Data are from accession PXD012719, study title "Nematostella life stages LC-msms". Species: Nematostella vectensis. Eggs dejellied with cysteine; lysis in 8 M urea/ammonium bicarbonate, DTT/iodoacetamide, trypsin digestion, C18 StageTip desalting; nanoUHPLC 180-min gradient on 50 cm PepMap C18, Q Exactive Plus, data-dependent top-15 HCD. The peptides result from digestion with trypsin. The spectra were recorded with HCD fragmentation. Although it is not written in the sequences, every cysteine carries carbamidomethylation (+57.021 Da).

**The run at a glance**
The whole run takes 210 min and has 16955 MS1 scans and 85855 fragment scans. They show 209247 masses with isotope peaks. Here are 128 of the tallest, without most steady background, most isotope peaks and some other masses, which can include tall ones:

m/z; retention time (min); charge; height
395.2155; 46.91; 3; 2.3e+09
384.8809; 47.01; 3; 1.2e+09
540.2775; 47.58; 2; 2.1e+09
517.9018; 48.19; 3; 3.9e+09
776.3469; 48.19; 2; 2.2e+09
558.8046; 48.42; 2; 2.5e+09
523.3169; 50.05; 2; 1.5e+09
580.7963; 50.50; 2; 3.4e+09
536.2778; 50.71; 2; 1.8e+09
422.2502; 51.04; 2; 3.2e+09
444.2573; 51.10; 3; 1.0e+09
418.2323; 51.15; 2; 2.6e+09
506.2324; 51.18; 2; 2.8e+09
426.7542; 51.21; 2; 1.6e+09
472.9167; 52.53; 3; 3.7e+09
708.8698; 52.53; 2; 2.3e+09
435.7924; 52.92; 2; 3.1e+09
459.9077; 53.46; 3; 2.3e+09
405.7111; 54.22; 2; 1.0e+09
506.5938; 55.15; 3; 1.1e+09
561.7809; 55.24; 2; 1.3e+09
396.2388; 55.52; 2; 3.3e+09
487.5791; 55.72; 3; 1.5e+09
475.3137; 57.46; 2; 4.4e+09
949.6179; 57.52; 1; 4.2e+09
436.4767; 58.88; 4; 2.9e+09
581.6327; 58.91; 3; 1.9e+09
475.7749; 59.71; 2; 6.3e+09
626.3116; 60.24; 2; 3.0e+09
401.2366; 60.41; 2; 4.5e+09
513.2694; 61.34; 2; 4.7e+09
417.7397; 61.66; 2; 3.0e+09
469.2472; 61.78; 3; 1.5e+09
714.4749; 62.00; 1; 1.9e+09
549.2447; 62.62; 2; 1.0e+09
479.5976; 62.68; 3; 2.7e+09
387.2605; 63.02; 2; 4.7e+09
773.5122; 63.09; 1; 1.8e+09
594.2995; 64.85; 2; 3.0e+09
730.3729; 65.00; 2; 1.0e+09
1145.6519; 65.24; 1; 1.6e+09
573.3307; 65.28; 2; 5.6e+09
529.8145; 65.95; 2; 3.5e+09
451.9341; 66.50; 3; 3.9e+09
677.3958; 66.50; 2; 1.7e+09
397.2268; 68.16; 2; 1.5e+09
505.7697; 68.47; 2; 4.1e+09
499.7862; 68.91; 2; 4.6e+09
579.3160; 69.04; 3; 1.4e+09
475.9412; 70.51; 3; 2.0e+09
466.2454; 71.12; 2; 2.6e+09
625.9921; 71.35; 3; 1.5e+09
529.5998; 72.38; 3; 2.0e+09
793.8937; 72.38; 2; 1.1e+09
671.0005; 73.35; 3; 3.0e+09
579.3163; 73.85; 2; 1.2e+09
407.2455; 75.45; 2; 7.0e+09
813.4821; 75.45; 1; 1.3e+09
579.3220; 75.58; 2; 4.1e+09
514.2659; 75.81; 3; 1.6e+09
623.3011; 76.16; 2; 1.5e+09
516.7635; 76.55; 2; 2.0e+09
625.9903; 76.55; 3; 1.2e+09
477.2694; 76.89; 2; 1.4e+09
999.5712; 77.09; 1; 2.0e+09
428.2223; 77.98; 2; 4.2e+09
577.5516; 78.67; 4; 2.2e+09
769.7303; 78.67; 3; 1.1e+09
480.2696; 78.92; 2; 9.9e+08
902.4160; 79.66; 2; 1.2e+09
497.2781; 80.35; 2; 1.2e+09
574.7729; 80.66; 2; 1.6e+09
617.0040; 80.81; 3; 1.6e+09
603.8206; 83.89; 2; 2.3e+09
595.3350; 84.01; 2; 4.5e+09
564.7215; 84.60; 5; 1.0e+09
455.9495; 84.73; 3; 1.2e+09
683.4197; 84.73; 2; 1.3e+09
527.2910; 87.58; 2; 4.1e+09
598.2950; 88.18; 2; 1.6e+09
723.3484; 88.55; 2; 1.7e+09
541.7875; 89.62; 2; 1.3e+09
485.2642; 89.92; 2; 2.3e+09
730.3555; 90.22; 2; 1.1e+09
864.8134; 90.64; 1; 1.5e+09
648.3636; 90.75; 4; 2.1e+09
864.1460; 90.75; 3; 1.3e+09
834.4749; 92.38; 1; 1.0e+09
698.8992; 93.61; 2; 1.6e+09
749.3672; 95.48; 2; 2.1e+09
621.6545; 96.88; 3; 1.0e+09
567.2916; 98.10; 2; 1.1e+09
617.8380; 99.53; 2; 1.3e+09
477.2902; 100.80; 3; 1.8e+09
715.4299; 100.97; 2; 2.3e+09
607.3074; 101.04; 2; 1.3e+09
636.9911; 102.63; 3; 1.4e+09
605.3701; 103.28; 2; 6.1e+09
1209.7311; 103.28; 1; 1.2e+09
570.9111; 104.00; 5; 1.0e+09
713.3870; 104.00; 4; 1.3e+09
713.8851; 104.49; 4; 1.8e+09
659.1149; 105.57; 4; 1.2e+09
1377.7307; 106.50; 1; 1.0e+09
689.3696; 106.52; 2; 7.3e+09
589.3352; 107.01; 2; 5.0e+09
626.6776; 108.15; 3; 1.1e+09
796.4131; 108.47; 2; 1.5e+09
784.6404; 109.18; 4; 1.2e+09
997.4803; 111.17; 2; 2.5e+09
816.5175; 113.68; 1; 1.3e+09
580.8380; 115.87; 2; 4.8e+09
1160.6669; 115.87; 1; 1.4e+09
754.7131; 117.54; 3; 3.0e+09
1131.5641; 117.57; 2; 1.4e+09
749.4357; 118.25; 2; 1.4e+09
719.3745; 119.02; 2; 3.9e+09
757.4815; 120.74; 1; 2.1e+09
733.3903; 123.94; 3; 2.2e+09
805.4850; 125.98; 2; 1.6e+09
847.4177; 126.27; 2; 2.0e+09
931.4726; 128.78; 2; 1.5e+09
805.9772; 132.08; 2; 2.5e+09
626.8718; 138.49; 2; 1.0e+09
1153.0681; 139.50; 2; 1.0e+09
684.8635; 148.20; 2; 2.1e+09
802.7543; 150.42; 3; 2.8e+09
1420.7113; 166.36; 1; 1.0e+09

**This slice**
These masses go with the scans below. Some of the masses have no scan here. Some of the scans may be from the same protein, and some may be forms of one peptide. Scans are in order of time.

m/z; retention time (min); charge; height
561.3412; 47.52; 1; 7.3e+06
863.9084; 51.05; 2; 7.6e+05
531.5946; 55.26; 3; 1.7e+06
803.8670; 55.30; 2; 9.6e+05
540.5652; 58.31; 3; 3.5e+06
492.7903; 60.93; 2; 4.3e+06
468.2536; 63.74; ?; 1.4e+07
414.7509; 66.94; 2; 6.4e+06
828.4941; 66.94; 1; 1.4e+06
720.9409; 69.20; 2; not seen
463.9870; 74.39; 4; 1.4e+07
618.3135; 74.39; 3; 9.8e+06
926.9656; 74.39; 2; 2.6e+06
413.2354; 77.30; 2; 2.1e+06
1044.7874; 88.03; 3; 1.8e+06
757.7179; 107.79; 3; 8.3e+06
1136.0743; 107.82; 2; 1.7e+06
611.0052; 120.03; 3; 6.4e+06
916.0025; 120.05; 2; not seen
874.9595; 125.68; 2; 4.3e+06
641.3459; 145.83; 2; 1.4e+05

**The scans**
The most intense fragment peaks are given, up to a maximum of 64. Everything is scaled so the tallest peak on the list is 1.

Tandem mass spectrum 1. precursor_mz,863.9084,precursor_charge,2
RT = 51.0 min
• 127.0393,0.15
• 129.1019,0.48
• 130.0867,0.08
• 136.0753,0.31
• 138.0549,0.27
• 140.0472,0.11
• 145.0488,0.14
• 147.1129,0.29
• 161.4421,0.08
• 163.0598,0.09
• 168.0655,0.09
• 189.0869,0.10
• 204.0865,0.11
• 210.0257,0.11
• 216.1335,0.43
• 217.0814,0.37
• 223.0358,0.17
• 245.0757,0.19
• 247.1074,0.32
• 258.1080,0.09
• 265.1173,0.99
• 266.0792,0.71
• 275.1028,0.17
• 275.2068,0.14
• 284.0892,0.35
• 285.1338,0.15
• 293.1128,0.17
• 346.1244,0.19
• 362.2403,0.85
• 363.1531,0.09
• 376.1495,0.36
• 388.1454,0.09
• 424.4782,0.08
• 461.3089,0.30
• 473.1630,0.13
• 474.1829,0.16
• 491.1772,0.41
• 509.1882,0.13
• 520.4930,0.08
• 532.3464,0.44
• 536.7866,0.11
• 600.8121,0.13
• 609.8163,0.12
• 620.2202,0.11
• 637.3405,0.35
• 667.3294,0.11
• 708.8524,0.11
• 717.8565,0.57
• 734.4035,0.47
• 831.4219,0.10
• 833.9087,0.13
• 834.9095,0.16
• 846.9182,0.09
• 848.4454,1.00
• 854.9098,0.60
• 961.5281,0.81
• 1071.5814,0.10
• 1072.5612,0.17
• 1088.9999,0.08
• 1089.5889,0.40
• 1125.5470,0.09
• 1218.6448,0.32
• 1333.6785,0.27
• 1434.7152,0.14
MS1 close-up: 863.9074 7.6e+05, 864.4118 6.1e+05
First choice: EYTDEQLNSDAVSKK [99%]
Peak annotations: {"y8": 848.4454, "a2": 265.1173, "y3": 362.2403, "y9": 961.5281, "p-H2O++": 854.9098, "y13++": 717.8565, "y1-H2O": 129.1019, "y7": 734.4035, "y5": 532.3464, "int(SK)": 216.1335, "b4-H2O": 491.1772, "y10": 1089.5889, "int(TD)": 217.0814, "b3-H2O": 376.1495, "y11": 1218.6448, "imm(Y)": 136.0753, "y4": 461.3089, "y1": 147.1129, "int(TDE)": 346.1244, "int(DE)": 245.0757, "y10-NH3": 1072.5612, "b2-H2O": 275.1028, "b2": 293.1128, "int(TDEQ)": 474.1829, "y2": 275.2068, "y13": 1434.7152, "y11-H2O++": 600.8121, "b4": 509.1882, "y11++": 609.8163, "b5-H2O": 620.2202, "y13-H2O++": 708.8524, "y12++": 667.3294, "y10-NH3++": 536.7866, "y8-NH3": 831.4219, "int(TD-CO)": 189.0869, "y10-H2O": 1071.5814, "int(NSDA)": 388.1454, "int(EQ)": 258.1080, "y1-NH3": 130.0867}

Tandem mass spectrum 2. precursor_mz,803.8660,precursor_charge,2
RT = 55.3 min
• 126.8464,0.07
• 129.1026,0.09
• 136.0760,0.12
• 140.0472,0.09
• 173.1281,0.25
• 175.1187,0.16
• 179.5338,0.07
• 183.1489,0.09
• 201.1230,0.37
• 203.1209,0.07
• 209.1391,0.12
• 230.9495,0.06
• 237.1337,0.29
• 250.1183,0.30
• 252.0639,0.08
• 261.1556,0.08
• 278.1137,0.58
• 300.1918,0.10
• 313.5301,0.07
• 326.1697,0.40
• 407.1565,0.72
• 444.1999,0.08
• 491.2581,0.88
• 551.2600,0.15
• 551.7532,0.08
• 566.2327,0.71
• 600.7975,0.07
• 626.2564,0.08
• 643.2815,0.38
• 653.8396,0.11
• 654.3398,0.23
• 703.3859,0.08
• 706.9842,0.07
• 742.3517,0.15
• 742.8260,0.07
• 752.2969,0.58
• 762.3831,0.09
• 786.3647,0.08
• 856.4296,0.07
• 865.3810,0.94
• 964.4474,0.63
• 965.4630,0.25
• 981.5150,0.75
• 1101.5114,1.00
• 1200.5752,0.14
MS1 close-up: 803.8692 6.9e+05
First choice: NYEVHVLADGCSSR [99%]
Peak annotations: {"y10": 1101.5114, "y8": 865.3810, "b3": 407.1565, "y5": 566.2327, "y9": 964.4474, "y7": 752.2969, "b2": 278.1137, "b5": 643.2815, "a2": 250.1183, "int(VH)": 237.1337, "y1": 175.1187, "y10++": 551.2600, "b6": 742.3517, "y11": 1200.5752, "imm(Y)": 136.0760, "int(VH-CO)": 209.1391, "b5-NH3": 626.2564, "y11++": 600.7975}

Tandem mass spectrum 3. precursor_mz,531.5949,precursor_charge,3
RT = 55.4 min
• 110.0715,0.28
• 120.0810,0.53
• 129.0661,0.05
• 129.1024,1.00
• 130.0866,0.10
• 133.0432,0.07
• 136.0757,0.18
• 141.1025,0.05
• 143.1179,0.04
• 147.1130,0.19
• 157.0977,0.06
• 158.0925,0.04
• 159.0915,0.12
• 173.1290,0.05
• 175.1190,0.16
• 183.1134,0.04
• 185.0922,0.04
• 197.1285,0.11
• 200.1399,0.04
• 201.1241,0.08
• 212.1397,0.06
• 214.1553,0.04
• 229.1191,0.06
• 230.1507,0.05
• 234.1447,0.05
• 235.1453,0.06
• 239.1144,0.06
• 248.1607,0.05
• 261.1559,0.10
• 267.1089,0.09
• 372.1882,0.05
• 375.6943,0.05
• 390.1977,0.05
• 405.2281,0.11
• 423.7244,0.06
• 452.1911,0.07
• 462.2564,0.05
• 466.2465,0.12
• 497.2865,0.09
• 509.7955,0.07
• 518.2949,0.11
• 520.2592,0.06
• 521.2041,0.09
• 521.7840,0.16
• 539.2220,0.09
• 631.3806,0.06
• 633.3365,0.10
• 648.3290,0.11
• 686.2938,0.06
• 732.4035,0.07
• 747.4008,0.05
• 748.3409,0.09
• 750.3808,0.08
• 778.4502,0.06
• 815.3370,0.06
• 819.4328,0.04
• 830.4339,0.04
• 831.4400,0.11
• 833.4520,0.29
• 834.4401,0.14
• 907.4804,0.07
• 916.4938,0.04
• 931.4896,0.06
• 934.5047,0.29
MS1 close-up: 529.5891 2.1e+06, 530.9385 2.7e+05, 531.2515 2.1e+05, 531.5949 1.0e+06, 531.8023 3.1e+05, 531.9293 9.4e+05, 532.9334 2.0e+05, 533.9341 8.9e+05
First choice: HENASFEFLKENK [99%]
Peak annotations: {"y1-H2O": 129.1024, "imm(F)": 120.0810, "imm(H)": 110.0715, "y1": 147.1130, "y4": 518.2949, "y1-NH3": 130.0866, "y2": 261.1559, "b2": 267.1089, "b5-H2O": 521.2041, "b5": 539.2220, "y7": 907.4804, "b4": 452.1911, "b7": 815.3370, "b6": 686.2938, "y5": 631.3806, "a2": 239.1144, "y6": 778.4502, "y3-H2O": 372.1882, "y3": 390.1977}

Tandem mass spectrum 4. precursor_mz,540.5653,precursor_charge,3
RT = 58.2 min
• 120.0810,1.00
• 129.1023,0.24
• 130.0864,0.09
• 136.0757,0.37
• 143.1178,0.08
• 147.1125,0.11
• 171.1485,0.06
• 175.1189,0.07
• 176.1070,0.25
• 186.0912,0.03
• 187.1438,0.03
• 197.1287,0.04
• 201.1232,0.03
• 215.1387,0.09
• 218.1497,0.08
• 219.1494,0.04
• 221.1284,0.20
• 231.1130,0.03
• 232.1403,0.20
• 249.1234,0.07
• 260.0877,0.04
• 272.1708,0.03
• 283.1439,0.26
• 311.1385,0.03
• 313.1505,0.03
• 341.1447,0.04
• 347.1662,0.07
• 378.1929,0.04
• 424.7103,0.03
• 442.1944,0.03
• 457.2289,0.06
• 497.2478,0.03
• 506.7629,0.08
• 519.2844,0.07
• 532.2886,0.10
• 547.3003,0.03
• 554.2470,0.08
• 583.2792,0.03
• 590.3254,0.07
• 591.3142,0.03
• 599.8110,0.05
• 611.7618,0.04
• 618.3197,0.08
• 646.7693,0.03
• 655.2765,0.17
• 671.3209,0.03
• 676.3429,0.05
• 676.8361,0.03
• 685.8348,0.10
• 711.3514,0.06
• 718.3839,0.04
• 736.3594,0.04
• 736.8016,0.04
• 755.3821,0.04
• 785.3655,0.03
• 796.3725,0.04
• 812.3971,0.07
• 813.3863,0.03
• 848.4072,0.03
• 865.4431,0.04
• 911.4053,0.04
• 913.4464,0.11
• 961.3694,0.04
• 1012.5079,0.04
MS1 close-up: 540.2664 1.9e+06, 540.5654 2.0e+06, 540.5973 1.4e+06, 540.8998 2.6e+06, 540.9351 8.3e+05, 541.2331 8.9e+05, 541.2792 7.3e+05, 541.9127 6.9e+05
First choice: FYSDGSDHGTGFMAK [99%]
Peak annotations: {"imm(F)": 120.0810, "imm(Y)": 136.0757, "a2": 283.1439, "y1-H2O": 129.1023, "y13++": 655.2765, "y1": 147.1125, "y1-NH3": 130.0864, "y11++": 554.2470, "y2": 218.1497, "y7": 711.3514, "y14++": 736.8016, "int(SDG)": 260.0877, "y12++": 611.7618, "y8++": 424.7103, "y8": 848.4072, "y2-NH3": 201.1232, "b2": 311.1385, "y13-NH3++": 646.7693}

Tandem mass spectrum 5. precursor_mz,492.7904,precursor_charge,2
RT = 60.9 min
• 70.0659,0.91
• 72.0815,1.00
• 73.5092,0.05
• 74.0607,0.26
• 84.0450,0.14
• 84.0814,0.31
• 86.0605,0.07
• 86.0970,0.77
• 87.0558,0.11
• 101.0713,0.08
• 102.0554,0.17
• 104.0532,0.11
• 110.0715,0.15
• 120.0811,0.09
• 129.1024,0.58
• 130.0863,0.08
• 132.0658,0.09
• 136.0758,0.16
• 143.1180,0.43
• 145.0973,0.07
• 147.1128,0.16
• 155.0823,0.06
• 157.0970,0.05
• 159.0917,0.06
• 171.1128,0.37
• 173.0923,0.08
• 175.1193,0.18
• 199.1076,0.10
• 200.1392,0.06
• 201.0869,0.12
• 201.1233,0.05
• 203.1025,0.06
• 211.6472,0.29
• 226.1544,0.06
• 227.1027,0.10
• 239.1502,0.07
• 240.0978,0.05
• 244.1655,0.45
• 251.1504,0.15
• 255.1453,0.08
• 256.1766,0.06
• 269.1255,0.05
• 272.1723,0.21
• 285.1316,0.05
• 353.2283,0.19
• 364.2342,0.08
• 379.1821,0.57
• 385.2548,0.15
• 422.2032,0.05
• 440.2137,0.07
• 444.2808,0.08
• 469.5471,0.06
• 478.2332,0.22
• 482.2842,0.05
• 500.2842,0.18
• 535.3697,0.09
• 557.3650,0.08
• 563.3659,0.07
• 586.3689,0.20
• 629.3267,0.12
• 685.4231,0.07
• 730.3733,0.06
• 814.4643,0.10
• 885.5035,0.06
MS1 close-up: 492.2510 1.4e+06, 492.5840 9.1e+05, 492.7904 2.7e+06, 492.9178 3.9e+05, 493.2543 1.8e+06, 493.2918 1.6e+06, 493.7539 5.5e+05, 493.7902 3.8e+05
First choice: VAEQLSIPK [99%]
Peak annotations: {"imm(V)": 72.0815, "imm(P)": 70.0659, "imm(L/I)": 86.0970, "y1-H2O": 129.1024, "y2": 244.1655, "a2": 143.1180, "b2": 171.1128, "imm(K-NH3)": 84.0814, "imm(E)": 102.0554, "y1": 147.1128, "imm(E-H2O)": 84.0450, "int(AE)": 201.0869, "y7": 814.4643, "y4": 444.2808, "y1-NH3": 130.0863, "imm(Q)": 101.0713, "int(AE-CO)": 173.0923, "y5": 557.3650, "y6": 685.4231, "y2-H2O": 226.1544, "y8": 885.5035, "int(LS)": 201.1233}

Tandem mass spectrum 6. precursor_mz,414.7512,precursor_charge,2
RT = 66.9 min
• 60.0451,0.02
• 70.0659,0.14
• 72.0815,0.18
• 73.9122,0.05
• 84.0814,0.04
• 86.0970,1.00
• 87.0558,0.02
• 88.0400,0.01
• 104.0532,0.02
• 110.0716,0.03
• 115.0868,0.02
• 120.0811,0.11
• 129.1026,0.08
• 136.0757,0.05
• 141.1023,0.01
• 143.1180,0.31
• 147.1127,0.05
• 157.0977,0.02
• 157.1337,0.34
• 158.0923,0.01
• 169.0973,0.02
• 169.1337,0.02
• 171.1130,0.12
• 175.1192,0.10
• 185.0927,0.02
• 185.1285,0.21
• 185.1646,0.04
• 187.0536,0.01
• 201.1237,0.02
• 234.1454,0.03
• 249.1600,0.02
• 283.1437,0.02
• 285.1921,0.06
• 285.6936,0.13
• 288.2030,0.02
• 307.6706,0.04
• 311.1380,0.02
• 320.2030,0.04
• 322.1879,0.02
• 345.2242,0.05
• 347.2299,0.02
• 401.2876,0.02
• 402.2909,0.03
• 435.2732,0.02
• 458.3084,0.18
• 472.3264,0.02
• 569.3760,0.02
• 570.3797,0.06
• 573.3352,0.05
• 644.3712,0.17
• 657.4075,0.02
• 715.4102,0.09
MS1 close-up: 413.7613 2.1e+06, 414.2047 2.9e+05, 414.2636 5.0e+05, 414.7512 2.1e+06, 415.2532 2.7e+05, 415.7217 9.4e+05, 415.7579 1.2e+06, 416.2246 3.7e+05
First choice: LAADLGLR [99%]
Peak annotations: {"imm(L/I)": 86.0970, "a2": 157.1337, "int(LG-CO)": 143.1180, "b2": 185.1285, "y4": 458.3084, "y6": 644.3712, "int(LG)": 171.1130, "y1": 175.1192, "y7": 715.4102, "y5": 573.3352, "y3": 345.2242, "y2": 288.2030, "y1-NH3": 158.0923, "imm(D)": 88.0400}

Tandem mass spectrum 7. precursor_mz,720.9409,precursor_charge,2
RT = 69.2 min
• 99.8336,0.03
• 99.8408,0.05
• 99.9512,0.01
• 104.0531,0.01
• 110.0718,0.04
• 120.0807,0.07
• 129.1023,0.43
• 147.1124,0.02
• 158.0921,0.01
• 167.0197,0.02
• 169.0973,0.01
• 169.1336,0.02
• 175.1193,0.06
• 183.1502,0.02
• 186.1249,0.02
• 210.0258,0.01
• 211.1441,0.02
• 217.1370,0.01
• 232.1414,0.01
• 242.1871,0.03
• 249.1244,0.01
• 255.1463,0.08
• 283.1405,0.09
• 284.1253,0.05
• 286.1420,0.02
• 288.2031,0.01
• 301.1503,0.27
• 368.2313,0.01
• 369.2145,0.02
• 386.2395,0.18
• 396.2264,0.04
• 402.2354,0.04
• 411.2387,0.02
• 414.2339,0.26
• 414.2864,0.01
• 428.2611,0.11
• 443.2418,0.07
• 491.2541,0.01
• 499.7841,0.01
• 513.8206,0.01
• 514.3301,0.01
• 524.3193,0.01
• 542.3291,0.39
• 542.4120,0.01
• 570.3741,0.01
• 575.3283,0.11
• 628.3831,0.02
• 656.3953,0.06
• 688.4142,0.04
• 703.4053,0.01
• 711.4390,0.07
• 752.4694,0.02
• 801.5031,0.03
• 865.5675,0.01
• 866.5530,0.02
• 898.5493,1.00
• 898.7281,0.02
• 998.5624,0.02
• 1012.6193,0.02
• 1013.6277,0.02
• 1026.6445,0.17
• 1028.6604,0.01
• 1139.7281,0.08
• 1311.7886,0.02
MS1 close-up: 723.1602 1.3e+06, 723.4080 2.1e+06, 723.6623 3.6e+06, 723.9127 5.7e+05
First choice: KGDIKPLIFPVGR as its M+1 isotope [99%]
Peak annotations: {"y8": 898.5493, "b5": 542.3291, "b3": 301.1503, "b4": 414.2339, "a4": 386.2395, "y9": 1026.6445, "y5": 575.3283, "y4": 428.2611, "b3-H2O": 283.1405, "y10": 1139.7281, "p-H2O++": 711.4390, "imm(F)": 120.0807, "y1": 175.1193, "y12++": 656.3953, "b3-NH3": 284.1253, "b4-H2O": 396.2264, "y6": 688.4142, "y7": 801.5031, "int(IK)": 242.1871, "int(PL)": 211.1441, "b2": 186.1249, "y12": 1311.7886, "b9 M+1": 1013.6277, "b7": 752.4694, "y4-NH3": 411.2387, "int(GDI)": 286.1420, "int(PL-CO)": 183.1502, "b9": 1012.6193, "y2": 232.1414, "y10++": 570.3741, "y9++": 513.8206, "b2-NH3": 169.0973, "b5-H2O": 524.3193, "y1-NH3": 158.0921}

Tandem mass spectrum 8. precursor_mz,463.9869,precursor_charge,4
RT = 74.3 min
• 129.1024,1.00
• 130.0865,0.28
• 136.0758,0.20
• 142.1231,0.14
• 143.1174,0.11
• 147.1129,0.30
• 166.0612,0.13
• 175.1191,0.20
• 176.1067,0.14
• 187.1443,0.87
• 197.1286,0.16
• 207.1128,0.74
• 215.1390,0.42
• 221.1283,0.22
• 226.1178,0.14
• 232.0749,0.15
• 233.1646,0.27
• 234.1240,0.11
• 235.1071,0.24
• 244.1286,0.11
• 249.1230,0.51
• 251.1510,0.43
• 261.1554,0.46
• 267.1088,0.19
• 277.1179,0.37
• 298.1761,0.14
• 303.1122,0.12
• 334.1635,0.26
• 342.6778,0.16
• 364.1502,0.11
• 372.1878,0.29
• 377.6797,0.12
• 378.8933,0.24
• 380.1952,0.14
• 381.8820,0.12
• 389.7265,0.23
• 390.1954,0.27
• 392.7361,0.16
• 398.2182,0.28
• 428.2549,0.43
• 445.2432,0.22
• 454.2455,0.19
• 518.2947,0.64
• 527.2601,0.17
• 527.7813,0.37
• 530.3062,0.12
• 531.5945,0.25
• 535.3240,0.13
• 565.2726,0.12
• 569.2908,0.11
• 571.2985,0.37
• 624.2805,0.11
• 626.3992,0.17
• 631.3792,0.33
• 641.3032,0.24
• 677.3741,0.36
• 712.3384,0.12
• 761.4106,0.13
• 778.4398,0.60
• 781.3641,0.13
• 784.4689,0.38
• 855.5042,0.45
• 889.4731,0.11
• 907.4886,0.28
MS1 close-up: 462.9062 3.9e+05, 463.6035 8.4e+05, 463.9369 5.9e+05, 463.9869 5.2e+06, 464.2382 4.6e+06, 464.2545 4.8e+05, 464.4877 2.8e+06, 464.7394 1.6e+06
Against scan 3, the neutral mass is about 260.16 Da heavier. Recurring here: scan 3's y1, y3, y4, y5, y6 and y7. Shifted by that mass: scan 3's b2 to 527.2601 (b4 here), b4 to 712.3384 (b6 here).
First choice: FLHENASFEFLKENK [99%]
Peak annotations: {"y1-H2O": 129.1024, "int(SF-CO)": 207.1128, "y4": 518.2947, "y6": 778.4398, "int(FE-CO)": 249.1230, "b2": 261.1554, "int(LH)": 251.1510, "int(FE)": 277.1179, "y9++": 571.2985, "y8++": 527.7813, "y5": 631.3792, "y1": 147.1129, "y3-H2O": 372.1878, "y1-NH3": 130.0865, "y7": 907.4886, "b3": 398.2182, "a2": 233.1646, "y3": 390.1954, "b13+++": 531.5945, "int(SF)": 235.1071, "b5": 641.3032, "y6++": 389.7265, "y7-H2O++": 445.2432, "y7++": 454.2455, "int(HE)": 267.1088, "b4": 527.2601, "int(LHE)": 380.1952, "y6-NH3": 761.4106, "b7-H2O": 781.3641, "b6": 712.3384, "y14+++": 569.2908, "y2-NH3": 244.1286, "b5-NH3": 624.2805, "int(SFE)": 364.1502, "y7-H2O": 889.4731}

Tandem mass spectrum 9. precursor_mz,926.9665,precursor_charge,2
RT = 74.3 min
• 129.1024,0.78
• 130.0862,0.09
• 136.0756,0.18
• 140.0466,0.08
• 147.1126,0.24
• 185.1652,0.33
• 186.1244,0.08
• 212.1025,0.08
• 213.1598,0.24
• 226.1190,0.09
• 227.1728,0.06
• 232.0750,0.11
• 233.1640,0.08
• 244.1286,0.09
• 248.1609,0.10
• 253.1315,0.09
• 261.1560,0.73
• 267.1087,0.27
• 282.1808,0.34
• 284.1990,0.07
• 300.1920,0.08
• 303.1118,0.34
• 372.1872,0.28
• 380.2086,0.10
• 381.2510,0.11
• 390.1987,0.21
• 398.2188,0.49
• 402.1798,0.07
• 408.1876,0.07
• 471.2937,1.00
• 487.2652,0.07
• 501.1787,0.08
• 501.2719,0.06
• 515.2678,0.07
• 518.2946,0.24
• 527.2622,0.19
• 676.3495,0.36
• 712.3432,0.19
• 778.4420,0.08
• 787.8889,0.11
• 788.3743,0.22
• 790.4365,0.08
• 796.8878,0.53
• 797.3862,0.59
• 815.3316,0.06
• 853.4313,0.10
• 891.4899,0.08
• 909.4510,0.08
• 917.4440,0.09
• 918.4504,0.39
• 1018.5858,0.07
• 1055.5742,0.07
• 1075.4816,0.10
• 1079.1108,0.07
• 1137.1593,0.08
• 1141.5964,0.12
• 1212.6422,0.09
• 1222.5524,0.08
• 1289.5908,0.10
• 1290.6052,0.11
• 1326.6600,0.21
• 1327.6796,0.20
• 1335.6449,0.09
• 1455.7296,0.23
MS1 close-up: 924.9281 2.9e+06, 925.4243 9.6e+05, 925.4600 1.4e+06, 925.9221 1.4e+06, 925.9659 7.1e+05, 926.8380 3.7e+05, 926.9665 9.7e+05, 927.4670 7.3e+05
Same neutral mass as scan 8, in a different charge state and at about the same time. The peaks in common include scan 8's b2, b3, b4, b6, y1, y3, y4 and y6.
First choice: FLHENASFEFLKENK [99%]
Peak annotations: {"y1-H2O": 129.1024, "b2": 261.1560, "b13++ M+1": 797.3862, "b13++": 796.8878, "b3": 398.2188, "p-NH3++": 918.4504, "y3-H2O": 372.1872, "int(HE)": 267.1087, "y1": 147.1126, "y4": 518.2946, "y12": 1455.7296, "b13-NH3++": 788.3743, "y11": 1326.6600, "y3": 390.1987, "b6": 712.3432, "b4": 527.2622, "y9": 1141.5964, "b13-H2O++": 787.8889, "b9": 1075.4816, "b3-H2O": 380.2086, "y14++": 853.4313, "b11": 1335.6449, "y1-NH3": 130.0862, "y10": 1212.6422, "y2-NH3": 244.1286, "b10": 1222.5524, "y6": 778.4420, "a2": 233.1640, "y4-NH3": 501.2719}

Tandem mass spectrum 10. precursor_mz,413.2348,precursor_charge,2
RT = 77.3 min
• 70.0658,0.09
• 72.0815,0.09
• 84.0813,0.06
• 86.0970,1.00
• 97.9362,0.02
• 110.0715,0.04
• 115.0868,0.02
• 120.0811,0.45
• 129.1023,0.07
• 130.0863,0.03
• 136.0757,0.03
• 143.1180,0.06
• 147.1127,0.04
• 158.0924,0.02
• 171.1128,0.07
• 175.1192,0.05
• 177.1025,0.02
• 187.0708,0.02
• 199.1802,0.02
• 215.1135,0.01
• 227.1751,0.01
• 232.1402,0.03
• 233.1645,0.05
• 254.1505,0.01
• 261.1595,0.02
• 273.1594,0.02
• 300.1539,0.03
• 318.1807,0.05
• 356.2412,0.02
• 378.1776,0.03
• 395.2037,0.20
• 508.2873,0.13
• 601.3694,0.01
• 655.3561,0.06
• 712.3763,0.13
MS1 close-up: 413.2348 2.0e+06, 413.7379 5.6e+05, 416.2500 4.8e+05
First choice: LGFLYGR [99%]
Peak annotations: {"imm(L/I)": 86.0970, "imm(F)": 120.0811, "y3": 395.2037, "y4": 508.2873, "y6": 712.3763, "b2": 171.1128, "y5": 655.3561, "a2": 143.1180, "y1": 175.1192, "int(FL-CO)": 233.1645, "b3": 318.1807, "imm(Y)": 136.0757, "y2": 232.1402, "y3-NH3": 378.1776, "int(FL)": 261.1595, "y1-NH3": 158.0924, "y2-NH3": 215.1135}

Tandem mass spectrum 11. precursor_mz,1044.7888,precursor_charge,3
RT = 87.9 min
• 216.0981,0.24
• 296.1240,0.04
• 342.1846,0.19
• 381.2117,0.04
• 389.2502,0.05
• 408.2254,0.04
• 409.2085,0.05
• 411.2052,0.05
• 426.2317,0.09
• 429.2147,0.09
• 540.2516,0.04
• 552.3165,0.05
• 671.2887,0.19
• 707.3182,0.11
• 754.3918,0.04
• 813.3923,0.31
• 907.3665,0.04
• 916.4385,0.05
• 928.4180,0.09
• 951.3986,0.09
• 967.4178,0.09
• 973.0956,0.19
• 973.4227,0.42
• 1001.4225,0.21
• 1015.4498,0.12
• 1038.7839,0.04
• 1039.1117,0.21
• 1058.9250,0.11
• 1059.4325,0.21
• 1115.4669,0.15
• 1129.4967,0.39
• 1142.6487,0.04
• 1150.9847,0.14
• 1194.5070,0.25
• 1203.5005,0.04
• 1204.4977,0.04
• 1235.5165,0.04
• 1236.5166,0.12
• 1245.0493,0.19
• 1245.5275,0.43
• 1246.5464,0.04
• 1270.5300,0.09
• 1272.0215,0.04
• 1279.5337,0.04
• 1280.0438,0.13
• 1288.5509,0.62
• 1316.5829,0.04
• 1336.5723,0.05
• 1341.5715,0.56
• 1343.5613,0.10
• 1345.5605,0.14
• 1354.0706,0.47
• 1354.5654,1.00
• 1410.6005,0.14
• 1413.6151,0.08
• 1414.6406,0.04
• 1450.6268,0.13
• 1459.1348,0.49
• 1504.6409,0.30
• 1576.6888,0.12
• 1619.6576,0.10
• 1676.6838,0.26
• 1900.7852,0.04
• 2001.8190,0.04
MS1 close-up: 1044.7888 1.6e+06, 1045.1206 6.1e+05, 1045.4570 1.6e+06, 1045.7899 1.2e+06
First choice: NTPLMSTSALDTSHGDYPDNSDCTYTIR [99%]
Peak annotations: {"y24++ M+1": 1354.5654, "y23++": 1288.5509, "y11": 1341.5715, "y26++": 1459.1348, "y24++": 1354.0706, "y26+++ M+1": 973.4227, "y9": 1129.4967, "y6": 813.3923, "y12": 1504.6409, "y14": 1676.6838, "y21++": 1194.5070, "b2": 216.0981, "p-NH3+++": 1039.1117, "y17++": 1001.4225, "y18++ M+1": 1059.4325, "y11++": 671.2887, "y26+++": 973.0956, "int(PLM)": 342.1846, "y22++": 1245.0493, "y19++": 1115.4669, "y25++": 1410.6005, "y24-NH3++": 1345.5605, "y20++": 1150.9847, "y26-NH3++": 1450.6268, "y23-NH3++": 1280.0438, "y22-NH3++": 1236.5166, "y8": 1015.4498, "y18++": 1058.9250, "y13": 1619.6576, "y7": 928.4180, "b4": 426.2317, "int(PLMS)": 429.2147, "b4-NH3": 409.2085, "y3": 389.2502, "y4": 552.3165, "y15++": 907.3665, "b3-NH3": 296.1240, "y17": 2001.8190, "b5-NH3": 540.2516, "y23-H2O++": 1279.5337, "y16": 1900.7852, "b4-H2O": 408.2254, "p-H2O+++": 1038.7839}

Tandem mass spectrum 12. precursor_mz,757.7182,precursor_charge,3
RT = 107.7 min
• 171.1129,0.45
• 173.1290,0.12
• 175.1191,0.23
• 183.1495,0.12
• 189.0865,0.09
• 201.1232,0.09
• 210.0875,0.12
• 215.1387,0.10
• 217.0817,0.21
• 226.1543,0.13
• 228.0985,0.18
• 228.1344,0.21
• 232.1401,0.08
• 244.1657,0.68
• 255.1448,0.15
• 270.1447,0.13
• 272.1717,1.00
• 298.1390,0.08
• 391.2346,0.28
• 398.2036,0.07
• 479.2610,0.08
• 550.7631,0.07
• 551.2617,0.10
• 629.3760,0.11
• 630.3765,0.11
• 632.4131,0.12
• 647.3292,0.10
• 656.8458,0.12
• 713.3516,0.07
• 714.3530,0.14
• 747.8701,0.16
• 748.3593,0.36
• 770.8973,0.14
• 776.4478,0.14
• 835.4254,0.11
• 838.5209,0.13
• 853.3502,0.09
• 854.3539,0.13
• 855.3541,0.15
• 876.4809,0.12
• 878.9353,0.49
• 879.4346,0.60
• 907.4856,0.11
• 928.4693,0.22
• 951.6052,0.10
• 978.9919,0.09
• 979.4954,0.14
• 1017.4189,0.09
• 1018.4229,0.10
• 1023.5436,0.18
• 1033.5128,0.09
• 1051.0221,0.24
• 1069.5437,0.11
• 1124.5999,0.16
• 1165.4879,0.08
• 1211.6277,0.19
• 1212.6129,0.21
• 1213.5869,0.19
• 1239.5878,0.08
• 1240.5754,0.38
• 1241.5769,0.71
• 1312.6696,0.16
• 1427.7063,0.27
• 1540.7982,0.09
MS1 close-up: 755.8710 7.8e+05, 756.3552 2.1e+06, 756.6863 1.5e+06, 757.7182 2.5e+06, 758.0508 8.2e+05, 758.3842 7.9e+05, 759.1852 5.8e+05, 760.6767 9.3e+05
First choice: GLGSTVSEIDTSTFEDKIFPK [99%]
Peak annotations: {"y2": 244.1657, "y15++ M+1": 879.4346, "y15++": 878.9353, "b2": 171.1129, "y3": 391.2346, "y12": 1427.7063, "y19++": 1051.0221, "y16++": 928.4693, "b3": 228.1344, "y10": 1211.6277, "y8": 1023.5436, "y11": 1312.6696, "y9": 1124.5999, "y12++": 714.3530, "y13++": 770.8973, "y17++ M+1": 979.4954, "y2-H2O": 226.1543, "y7": 876.4809, "y5": 632.4131, "y11++": 656.8458, "y14++": 835.4254, "y13": 1540.7982, "y17++": 978.9919, "b8-H2O": 713.3516, "b5-H2O": 398.2036}

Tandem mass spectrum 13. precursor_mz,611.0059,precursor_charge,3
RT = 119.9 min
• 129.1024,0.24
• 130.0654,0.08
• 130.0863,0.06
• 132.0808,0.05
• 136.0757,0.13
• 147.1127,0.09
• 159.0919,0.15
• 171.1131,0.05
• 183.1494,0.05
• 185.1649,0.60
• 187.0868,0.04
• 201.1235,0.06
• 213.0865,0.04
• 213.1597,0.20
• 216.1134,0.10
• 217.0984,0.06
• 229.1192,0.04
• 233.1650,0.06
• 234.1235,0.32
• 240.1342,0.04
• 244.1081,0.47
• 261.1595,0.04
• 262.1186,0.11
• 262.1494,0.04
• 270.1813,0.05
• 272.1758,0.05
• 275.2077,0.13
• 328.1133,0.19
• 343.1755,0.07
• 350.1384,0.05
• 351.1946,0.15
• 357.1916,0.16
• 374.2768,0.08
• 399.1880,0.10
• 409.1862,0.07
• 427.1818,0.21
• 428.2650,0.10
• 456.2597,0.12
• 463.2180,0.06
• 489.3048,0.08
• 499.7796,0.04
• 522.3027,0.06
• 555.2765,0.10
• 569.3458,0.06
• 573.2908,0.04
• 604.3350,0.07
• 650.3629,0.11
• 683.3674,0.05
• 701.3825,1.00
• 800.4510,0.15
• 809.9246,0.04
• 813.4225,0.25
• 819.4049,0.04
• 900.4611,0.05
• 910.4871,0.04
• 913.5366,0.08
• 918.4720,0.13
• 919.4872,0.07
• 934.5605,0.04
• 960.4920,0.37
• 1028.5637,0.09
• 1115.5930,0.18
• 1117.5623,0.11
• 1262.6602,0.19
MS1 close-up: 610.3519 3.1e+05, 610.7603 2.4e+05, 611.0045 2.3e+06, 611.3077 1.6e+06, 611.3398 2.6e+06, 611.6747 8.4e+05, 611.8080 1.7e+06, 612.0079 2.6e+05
First choice: IVGWIFSDLVPDDVKK [99%]
Peak annotations: {"y6": 701.3825, "a2": 185.1649, "int(GW)": 244.1081, "y1-H2O": 129.1024, "int(VPDD)": 427.1818, "b2": 213.1597, "int(PDD)": 328.1133, "y11": 1262.6602, "y10": 1115.5930, "int(GWI)": 357.1916, "y6++": 351.1946, "imm(W)": 159.0919, "y7": 800.4510, "y2": 275.2077, "b8": 918.4720, "b4": 456.2597, "int(PDDVK)": 555.2765, "int(GW-CO)": 216.1134, "a4": 428.2650, "y1": 147.1127, "y9": 1028.5637, "y3": 374.2768, "y4": 489.3048, "y8": 913.5366, "int(VGW)": 343.1755, "y5": 604.3350, "int(IFSD)": 463.2180, "int(IF-CO)": 233.1650, "b5": 569.3458, "y1-NH3": 130.0863, "int(DL-CO)": 201.1235, "y6-H2O": 683.3674, "b8-H2O": 900.4611, "b3": 270.1813, "y14++": 809.9246, "int(IF)": 261.1595, "int(DL)": 229.1192, "int(PD)": 213.0865}

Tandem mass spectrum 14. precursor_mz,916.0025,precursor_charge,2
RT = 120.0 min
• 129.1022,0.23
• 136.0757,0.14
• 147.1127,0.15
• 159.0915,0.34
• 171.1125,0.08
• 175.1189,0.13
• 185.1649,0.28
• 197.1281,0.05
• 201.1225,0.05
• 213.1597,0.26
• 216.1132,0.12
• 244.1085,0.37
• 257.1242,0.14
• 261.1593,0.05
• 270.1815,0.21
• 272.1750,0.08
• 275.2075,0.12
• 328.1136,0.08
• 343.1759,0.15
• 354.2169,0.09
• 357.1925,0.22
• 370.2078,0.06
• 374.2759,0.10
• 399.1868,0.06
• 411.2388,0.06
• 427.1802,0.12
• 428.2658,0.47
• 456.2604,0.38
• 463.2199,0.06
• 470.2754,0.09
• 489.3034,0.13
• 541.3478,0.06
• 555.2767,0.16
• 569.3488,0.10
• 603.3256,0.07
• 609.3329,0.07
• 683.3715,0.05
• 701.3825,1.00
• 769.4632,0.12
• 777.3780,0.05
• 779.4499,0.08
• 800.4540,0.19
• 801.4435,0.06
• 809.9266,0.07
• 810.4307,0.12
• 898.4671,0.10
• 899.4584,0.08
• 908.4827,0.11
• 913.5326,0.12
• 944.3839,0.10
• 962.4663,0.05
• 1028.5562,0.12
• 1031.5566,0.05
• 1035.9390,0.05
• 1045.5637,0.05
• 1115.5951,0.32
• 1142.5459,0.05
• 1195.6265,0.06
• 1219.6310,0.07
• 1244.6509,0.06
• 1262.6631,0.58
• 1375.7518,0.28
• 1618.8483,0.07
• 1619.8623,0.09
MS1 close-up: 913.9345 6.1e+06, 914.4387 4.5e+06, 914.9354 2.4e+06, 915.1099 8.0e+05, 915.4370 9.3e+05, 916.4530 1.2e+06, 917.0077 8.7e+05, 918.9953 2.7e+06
The same neutral mass as scan 13, at another charge and at about the same time. Recurring here: scan 13's y4, y6, y7, y8, y9, y10, y11 and y14++.
First choice: IVGWIFSDLVPDDVKK [99%]
Peak annotations: {"y6": 701.3825, "y11": 1262.6631, "a4": 428.2658, "b4": 456.2604, "int(GW)": 244.1085, "imm(W)": 159.0915, "y10": 1115.5951, "a2": 185.1649, "y12": 1375.7518, "b2": 213.1597, "y1-H2O": 129.1022, "int(GWI)": 357.1925, "b3": 270.1815, "y7": 800.4540, "int(PDDVK)": 555.2767, "int(VGW)": 343.1759, "y1": 147.1127, "y4": 489.3034, "y8": 913.5326, "y14++ M+1": 810.4307, "y2": 275.2075, "y9": 1028.5562, "int(GW-CO)": 216.1132, "int(VPDD)": 427.1802, "y3": 374.2759, "b5": 569.3488, "y14 M+1": 1619.8623, "int(PDD)": 328.1136, "y14++": 809.9266, "y14": 1618.8483, "y11-H2O": 1244.6509, "a5": 541.3478, "int(IFSD)": 463.2199, "int(VP)": 197.1281, "y6-H2O": 683.3715, "int(IF)": 261.1593, "b9": 1031.5566}

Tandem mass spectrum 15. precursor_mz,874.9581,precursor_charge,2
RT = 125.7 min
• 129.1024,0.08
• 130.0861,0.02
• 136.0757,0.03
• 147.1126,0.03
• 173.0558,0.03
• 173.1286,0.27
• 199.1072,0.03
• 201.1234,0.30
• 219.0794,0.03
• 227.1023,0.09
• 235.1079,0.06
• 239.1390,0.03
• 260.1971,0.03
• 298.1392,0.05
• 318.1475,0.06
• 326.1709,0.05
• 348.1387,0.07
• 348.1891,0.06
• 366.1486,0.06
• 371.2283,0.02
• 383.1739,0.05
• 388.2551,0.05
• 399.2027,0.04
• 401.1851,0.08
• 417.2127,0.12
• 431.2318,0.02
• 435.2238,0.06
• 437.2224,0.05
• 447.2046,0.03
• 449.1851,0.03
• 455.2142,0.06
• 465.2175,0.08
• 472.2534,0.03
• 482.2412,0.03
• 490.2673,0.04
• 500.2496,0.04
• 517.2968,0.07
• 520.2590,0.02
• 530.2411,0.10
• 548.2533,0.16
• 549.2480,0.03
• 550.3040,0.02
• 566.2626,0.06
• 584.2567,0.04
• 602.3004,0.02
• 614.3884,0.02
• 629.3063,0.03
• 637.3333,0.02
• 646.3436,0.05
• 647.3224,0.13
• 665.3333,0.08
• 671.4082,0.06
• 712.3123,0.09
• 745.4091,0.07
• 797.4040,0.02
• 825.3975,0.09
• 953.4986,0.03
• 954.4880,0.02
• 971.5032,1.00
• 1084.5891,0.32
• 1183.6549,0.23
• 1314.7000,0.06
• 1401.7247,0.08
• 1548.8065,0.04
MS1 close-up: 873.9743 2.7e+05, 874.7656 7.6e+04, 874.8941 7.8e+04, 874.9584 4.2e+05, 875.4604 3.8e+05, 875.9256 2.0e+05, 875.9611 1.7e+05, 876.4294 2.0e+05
First choice: TVFSMVIPEVEEQLK [99%]
Peak annotations: {"y8": 971.5032, "y9": 1084.5891, "b2": 201.1234, "a2": 173.1286, "y10": 1183.6549, "b5-H2O": 548.2533, "b6-H2O": 647.3224, "b4-H2O": 417.2127, "int(PEVEEQ)": 712.3123, "int(PE)": 227.1023, "int(VFSM)": 465.2175, "y12": 1401.7247, "y1-H2O": 129.1024, "b6": 665.3333, "y6": 745.4091, "int(FSM-H2O)": 348.1387, "y4": 517.2968, "int(FS)": 235.1079, "int(FSM)": 366.1486, "b4": 435.2238, "y11": 1314.7000, "int(PEVE)": 455.2142, "b3": 348.1891, "int(SMV)": 318.1475, "b5": 566.2626, "y5": 646.3436, "y3": 388.2551, "int(PEV)": 326.1709, "int(PEVEE)": 584.2567, "y13": 1548.8065, "int(PE-CO)": 199.1072, "int(SM)": 219.0794, "y1": 147.1126, "y2": 260.1971, "y8-H2O": 953.4986, "y3-NH3": 371.2283, "int(SMVI)": 431.2318, "y8-NH3": 954.4880, "a6": 637.3333, "y1-NH3": 130.0861}

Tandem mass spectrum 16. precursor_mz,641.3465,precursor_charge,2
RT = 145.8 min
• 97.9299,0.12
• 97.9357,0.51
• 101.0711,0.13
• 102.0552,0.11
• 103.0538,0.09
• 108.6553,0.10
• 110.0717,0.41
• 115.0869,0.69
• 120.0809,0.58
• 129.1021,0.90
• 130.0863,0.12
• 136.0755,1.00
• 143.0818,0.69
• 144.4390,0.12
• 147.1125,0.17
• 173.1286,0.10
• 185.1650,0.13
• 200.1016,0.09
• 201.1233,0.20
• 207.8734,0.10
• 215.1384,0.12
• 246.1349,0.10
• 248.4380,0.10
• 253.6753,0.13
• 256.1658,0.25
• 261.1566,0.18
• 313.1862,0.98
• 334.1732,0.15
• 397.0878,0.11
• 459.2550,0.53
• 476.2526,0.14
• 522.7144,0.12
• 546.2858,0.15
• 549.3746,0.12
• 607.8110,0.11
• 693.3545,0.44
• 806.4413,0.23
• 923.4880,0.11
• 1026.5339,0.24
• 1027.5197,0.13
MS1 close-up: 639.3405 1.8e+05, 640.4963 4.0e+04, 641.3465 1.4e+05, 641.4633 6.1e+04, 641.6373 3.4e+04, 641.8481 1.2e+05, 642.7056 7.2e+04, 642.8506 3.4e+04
First choice: (+43.01)-VLGYIFSPTNK [90%]
Peak annotations: {"imm(Y)": 136.0755, "b3": 313.1862, "y1-H2O": 129.1021, "b1": 143.0818, "a1": 115.0869, "imm(F)": 120.0809, "y4": 459.2550, "y6": 693.3545, "b2": 256.1658, "y9": 1026.5339, "y7": 806.4413, "y2": 261.1566, "y1": 147.1125, "y5": 546.2858, "b4": 476.2526, "y1-NH3": 130.0863}

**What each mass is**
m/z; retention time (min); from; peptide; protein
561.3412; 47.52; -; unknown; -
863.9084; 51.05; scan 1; EYTDEQLNSDAVSKK; peptidylprolyl isomerase (A7SRS8)
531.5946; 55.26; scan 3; HENASFEFLKENK; peptidylprolyl isomerase (A7SRS8)
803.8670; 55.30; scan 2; NYEVHVLADGCSSR; Isochorismatase-like domain-containing protein (A7S2I8)
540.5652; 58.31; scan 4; FYSDGSDHGTGFMAK; CUB domain-containing protein (A7S3L6)
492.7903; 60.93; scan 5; VAEQLSIPK; Nuclear protein localization protein 4 homolog (A7T2C7)
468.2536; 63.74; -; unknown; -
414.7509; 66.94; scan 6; LAADLGLR; Nuclear protein localization protein 4 homolog (A7T2C7)
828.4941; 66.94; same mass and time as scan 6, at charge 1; LAADLGLR; Nuclear protein localization protein 4 homolog (A7T2C7)
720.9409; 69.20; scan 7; KGDIKPLIFPVGR as its M+1 isotope; peptidylprolyl isomerase (A7SRS8)
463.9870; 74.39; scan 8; FLHENASFEFLKENK; peptidylprolyl isomerase (A7SRS8)
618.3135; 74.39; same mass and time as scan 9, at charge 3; FLHENASFEFLKENK; peptidylprolyl isomerase (A7SRS8)
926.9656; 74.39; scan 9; FLHENASFEFLKENK; peptidylprolyl isomerase (A7SRS8)
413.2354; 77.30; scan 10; LGFLYGR; Nuclear protein localization protein 4 homolog (A7T2C7)
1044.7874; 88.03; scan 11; NTPLMSTSALDTSHGDYPDNSDCTYTIR; CUB domain-containing protein (A7S3L6)
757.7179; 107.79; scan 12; GLGSTVSEIDTSTFEDKIFPK; Isochorismatase-like domain-containing protein (A7S2I8)
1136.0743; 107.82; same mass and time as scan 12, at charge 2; GLGSTVSEIDTSTFEDKIFPK; Isochorismatase-like domain-containing protein (A7S2I8)
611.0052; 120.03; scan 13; IVGWIFSDLVPDDVKK; Nuclear protein localization protein 4 homolog (A7T2C7)
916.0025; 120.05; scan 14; IVGWIFSDLVPDDVKK; Nuclear protein localization protein 4 homolog (A7T2C7)
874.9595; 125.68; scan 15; TVFSMVIPEVEEQLK; Isochorismatase-like domain-containing protein (A7S2I8)
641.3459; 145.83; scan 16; (+43.01)-VLGYIFSPTNK; CUB domain-containing protein (A7S3L6)

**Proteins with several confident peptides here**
- Scans 1, 3, 7, 8 and 9: 4 peptides of peptidylprolyl isomerase (NEMVEDRAFT_v1g129106, A7SRS8). These scans cover residues 8-22, 27-41 and 157-169 of its 226 residues.
- Scans 2, 12 and 15: 3 peptides of Isochorismatase-like domain-containing protein (NEMVEDRAFT_v1g165649, A7S2I8). These scans cover residues 62-97 and 127-140 of its 198 residues.
- Scans 4, 11 and 16: 3 peptides of CUB domain-containing protein (NEMVEDRAFT_v1g232647, A7S3L6). These scans cover residues 33-71 and 136-150 of its 233 residues.
- Scans 5, 6, 10, 13 and 14: 4 peptides of Nuclear protein localization protein 4 homolog (NEMVEDRAFT_v1g176363, A7T2C7). These scans cover residues 32-40, 245-251 and 295-318 of its 614 residues.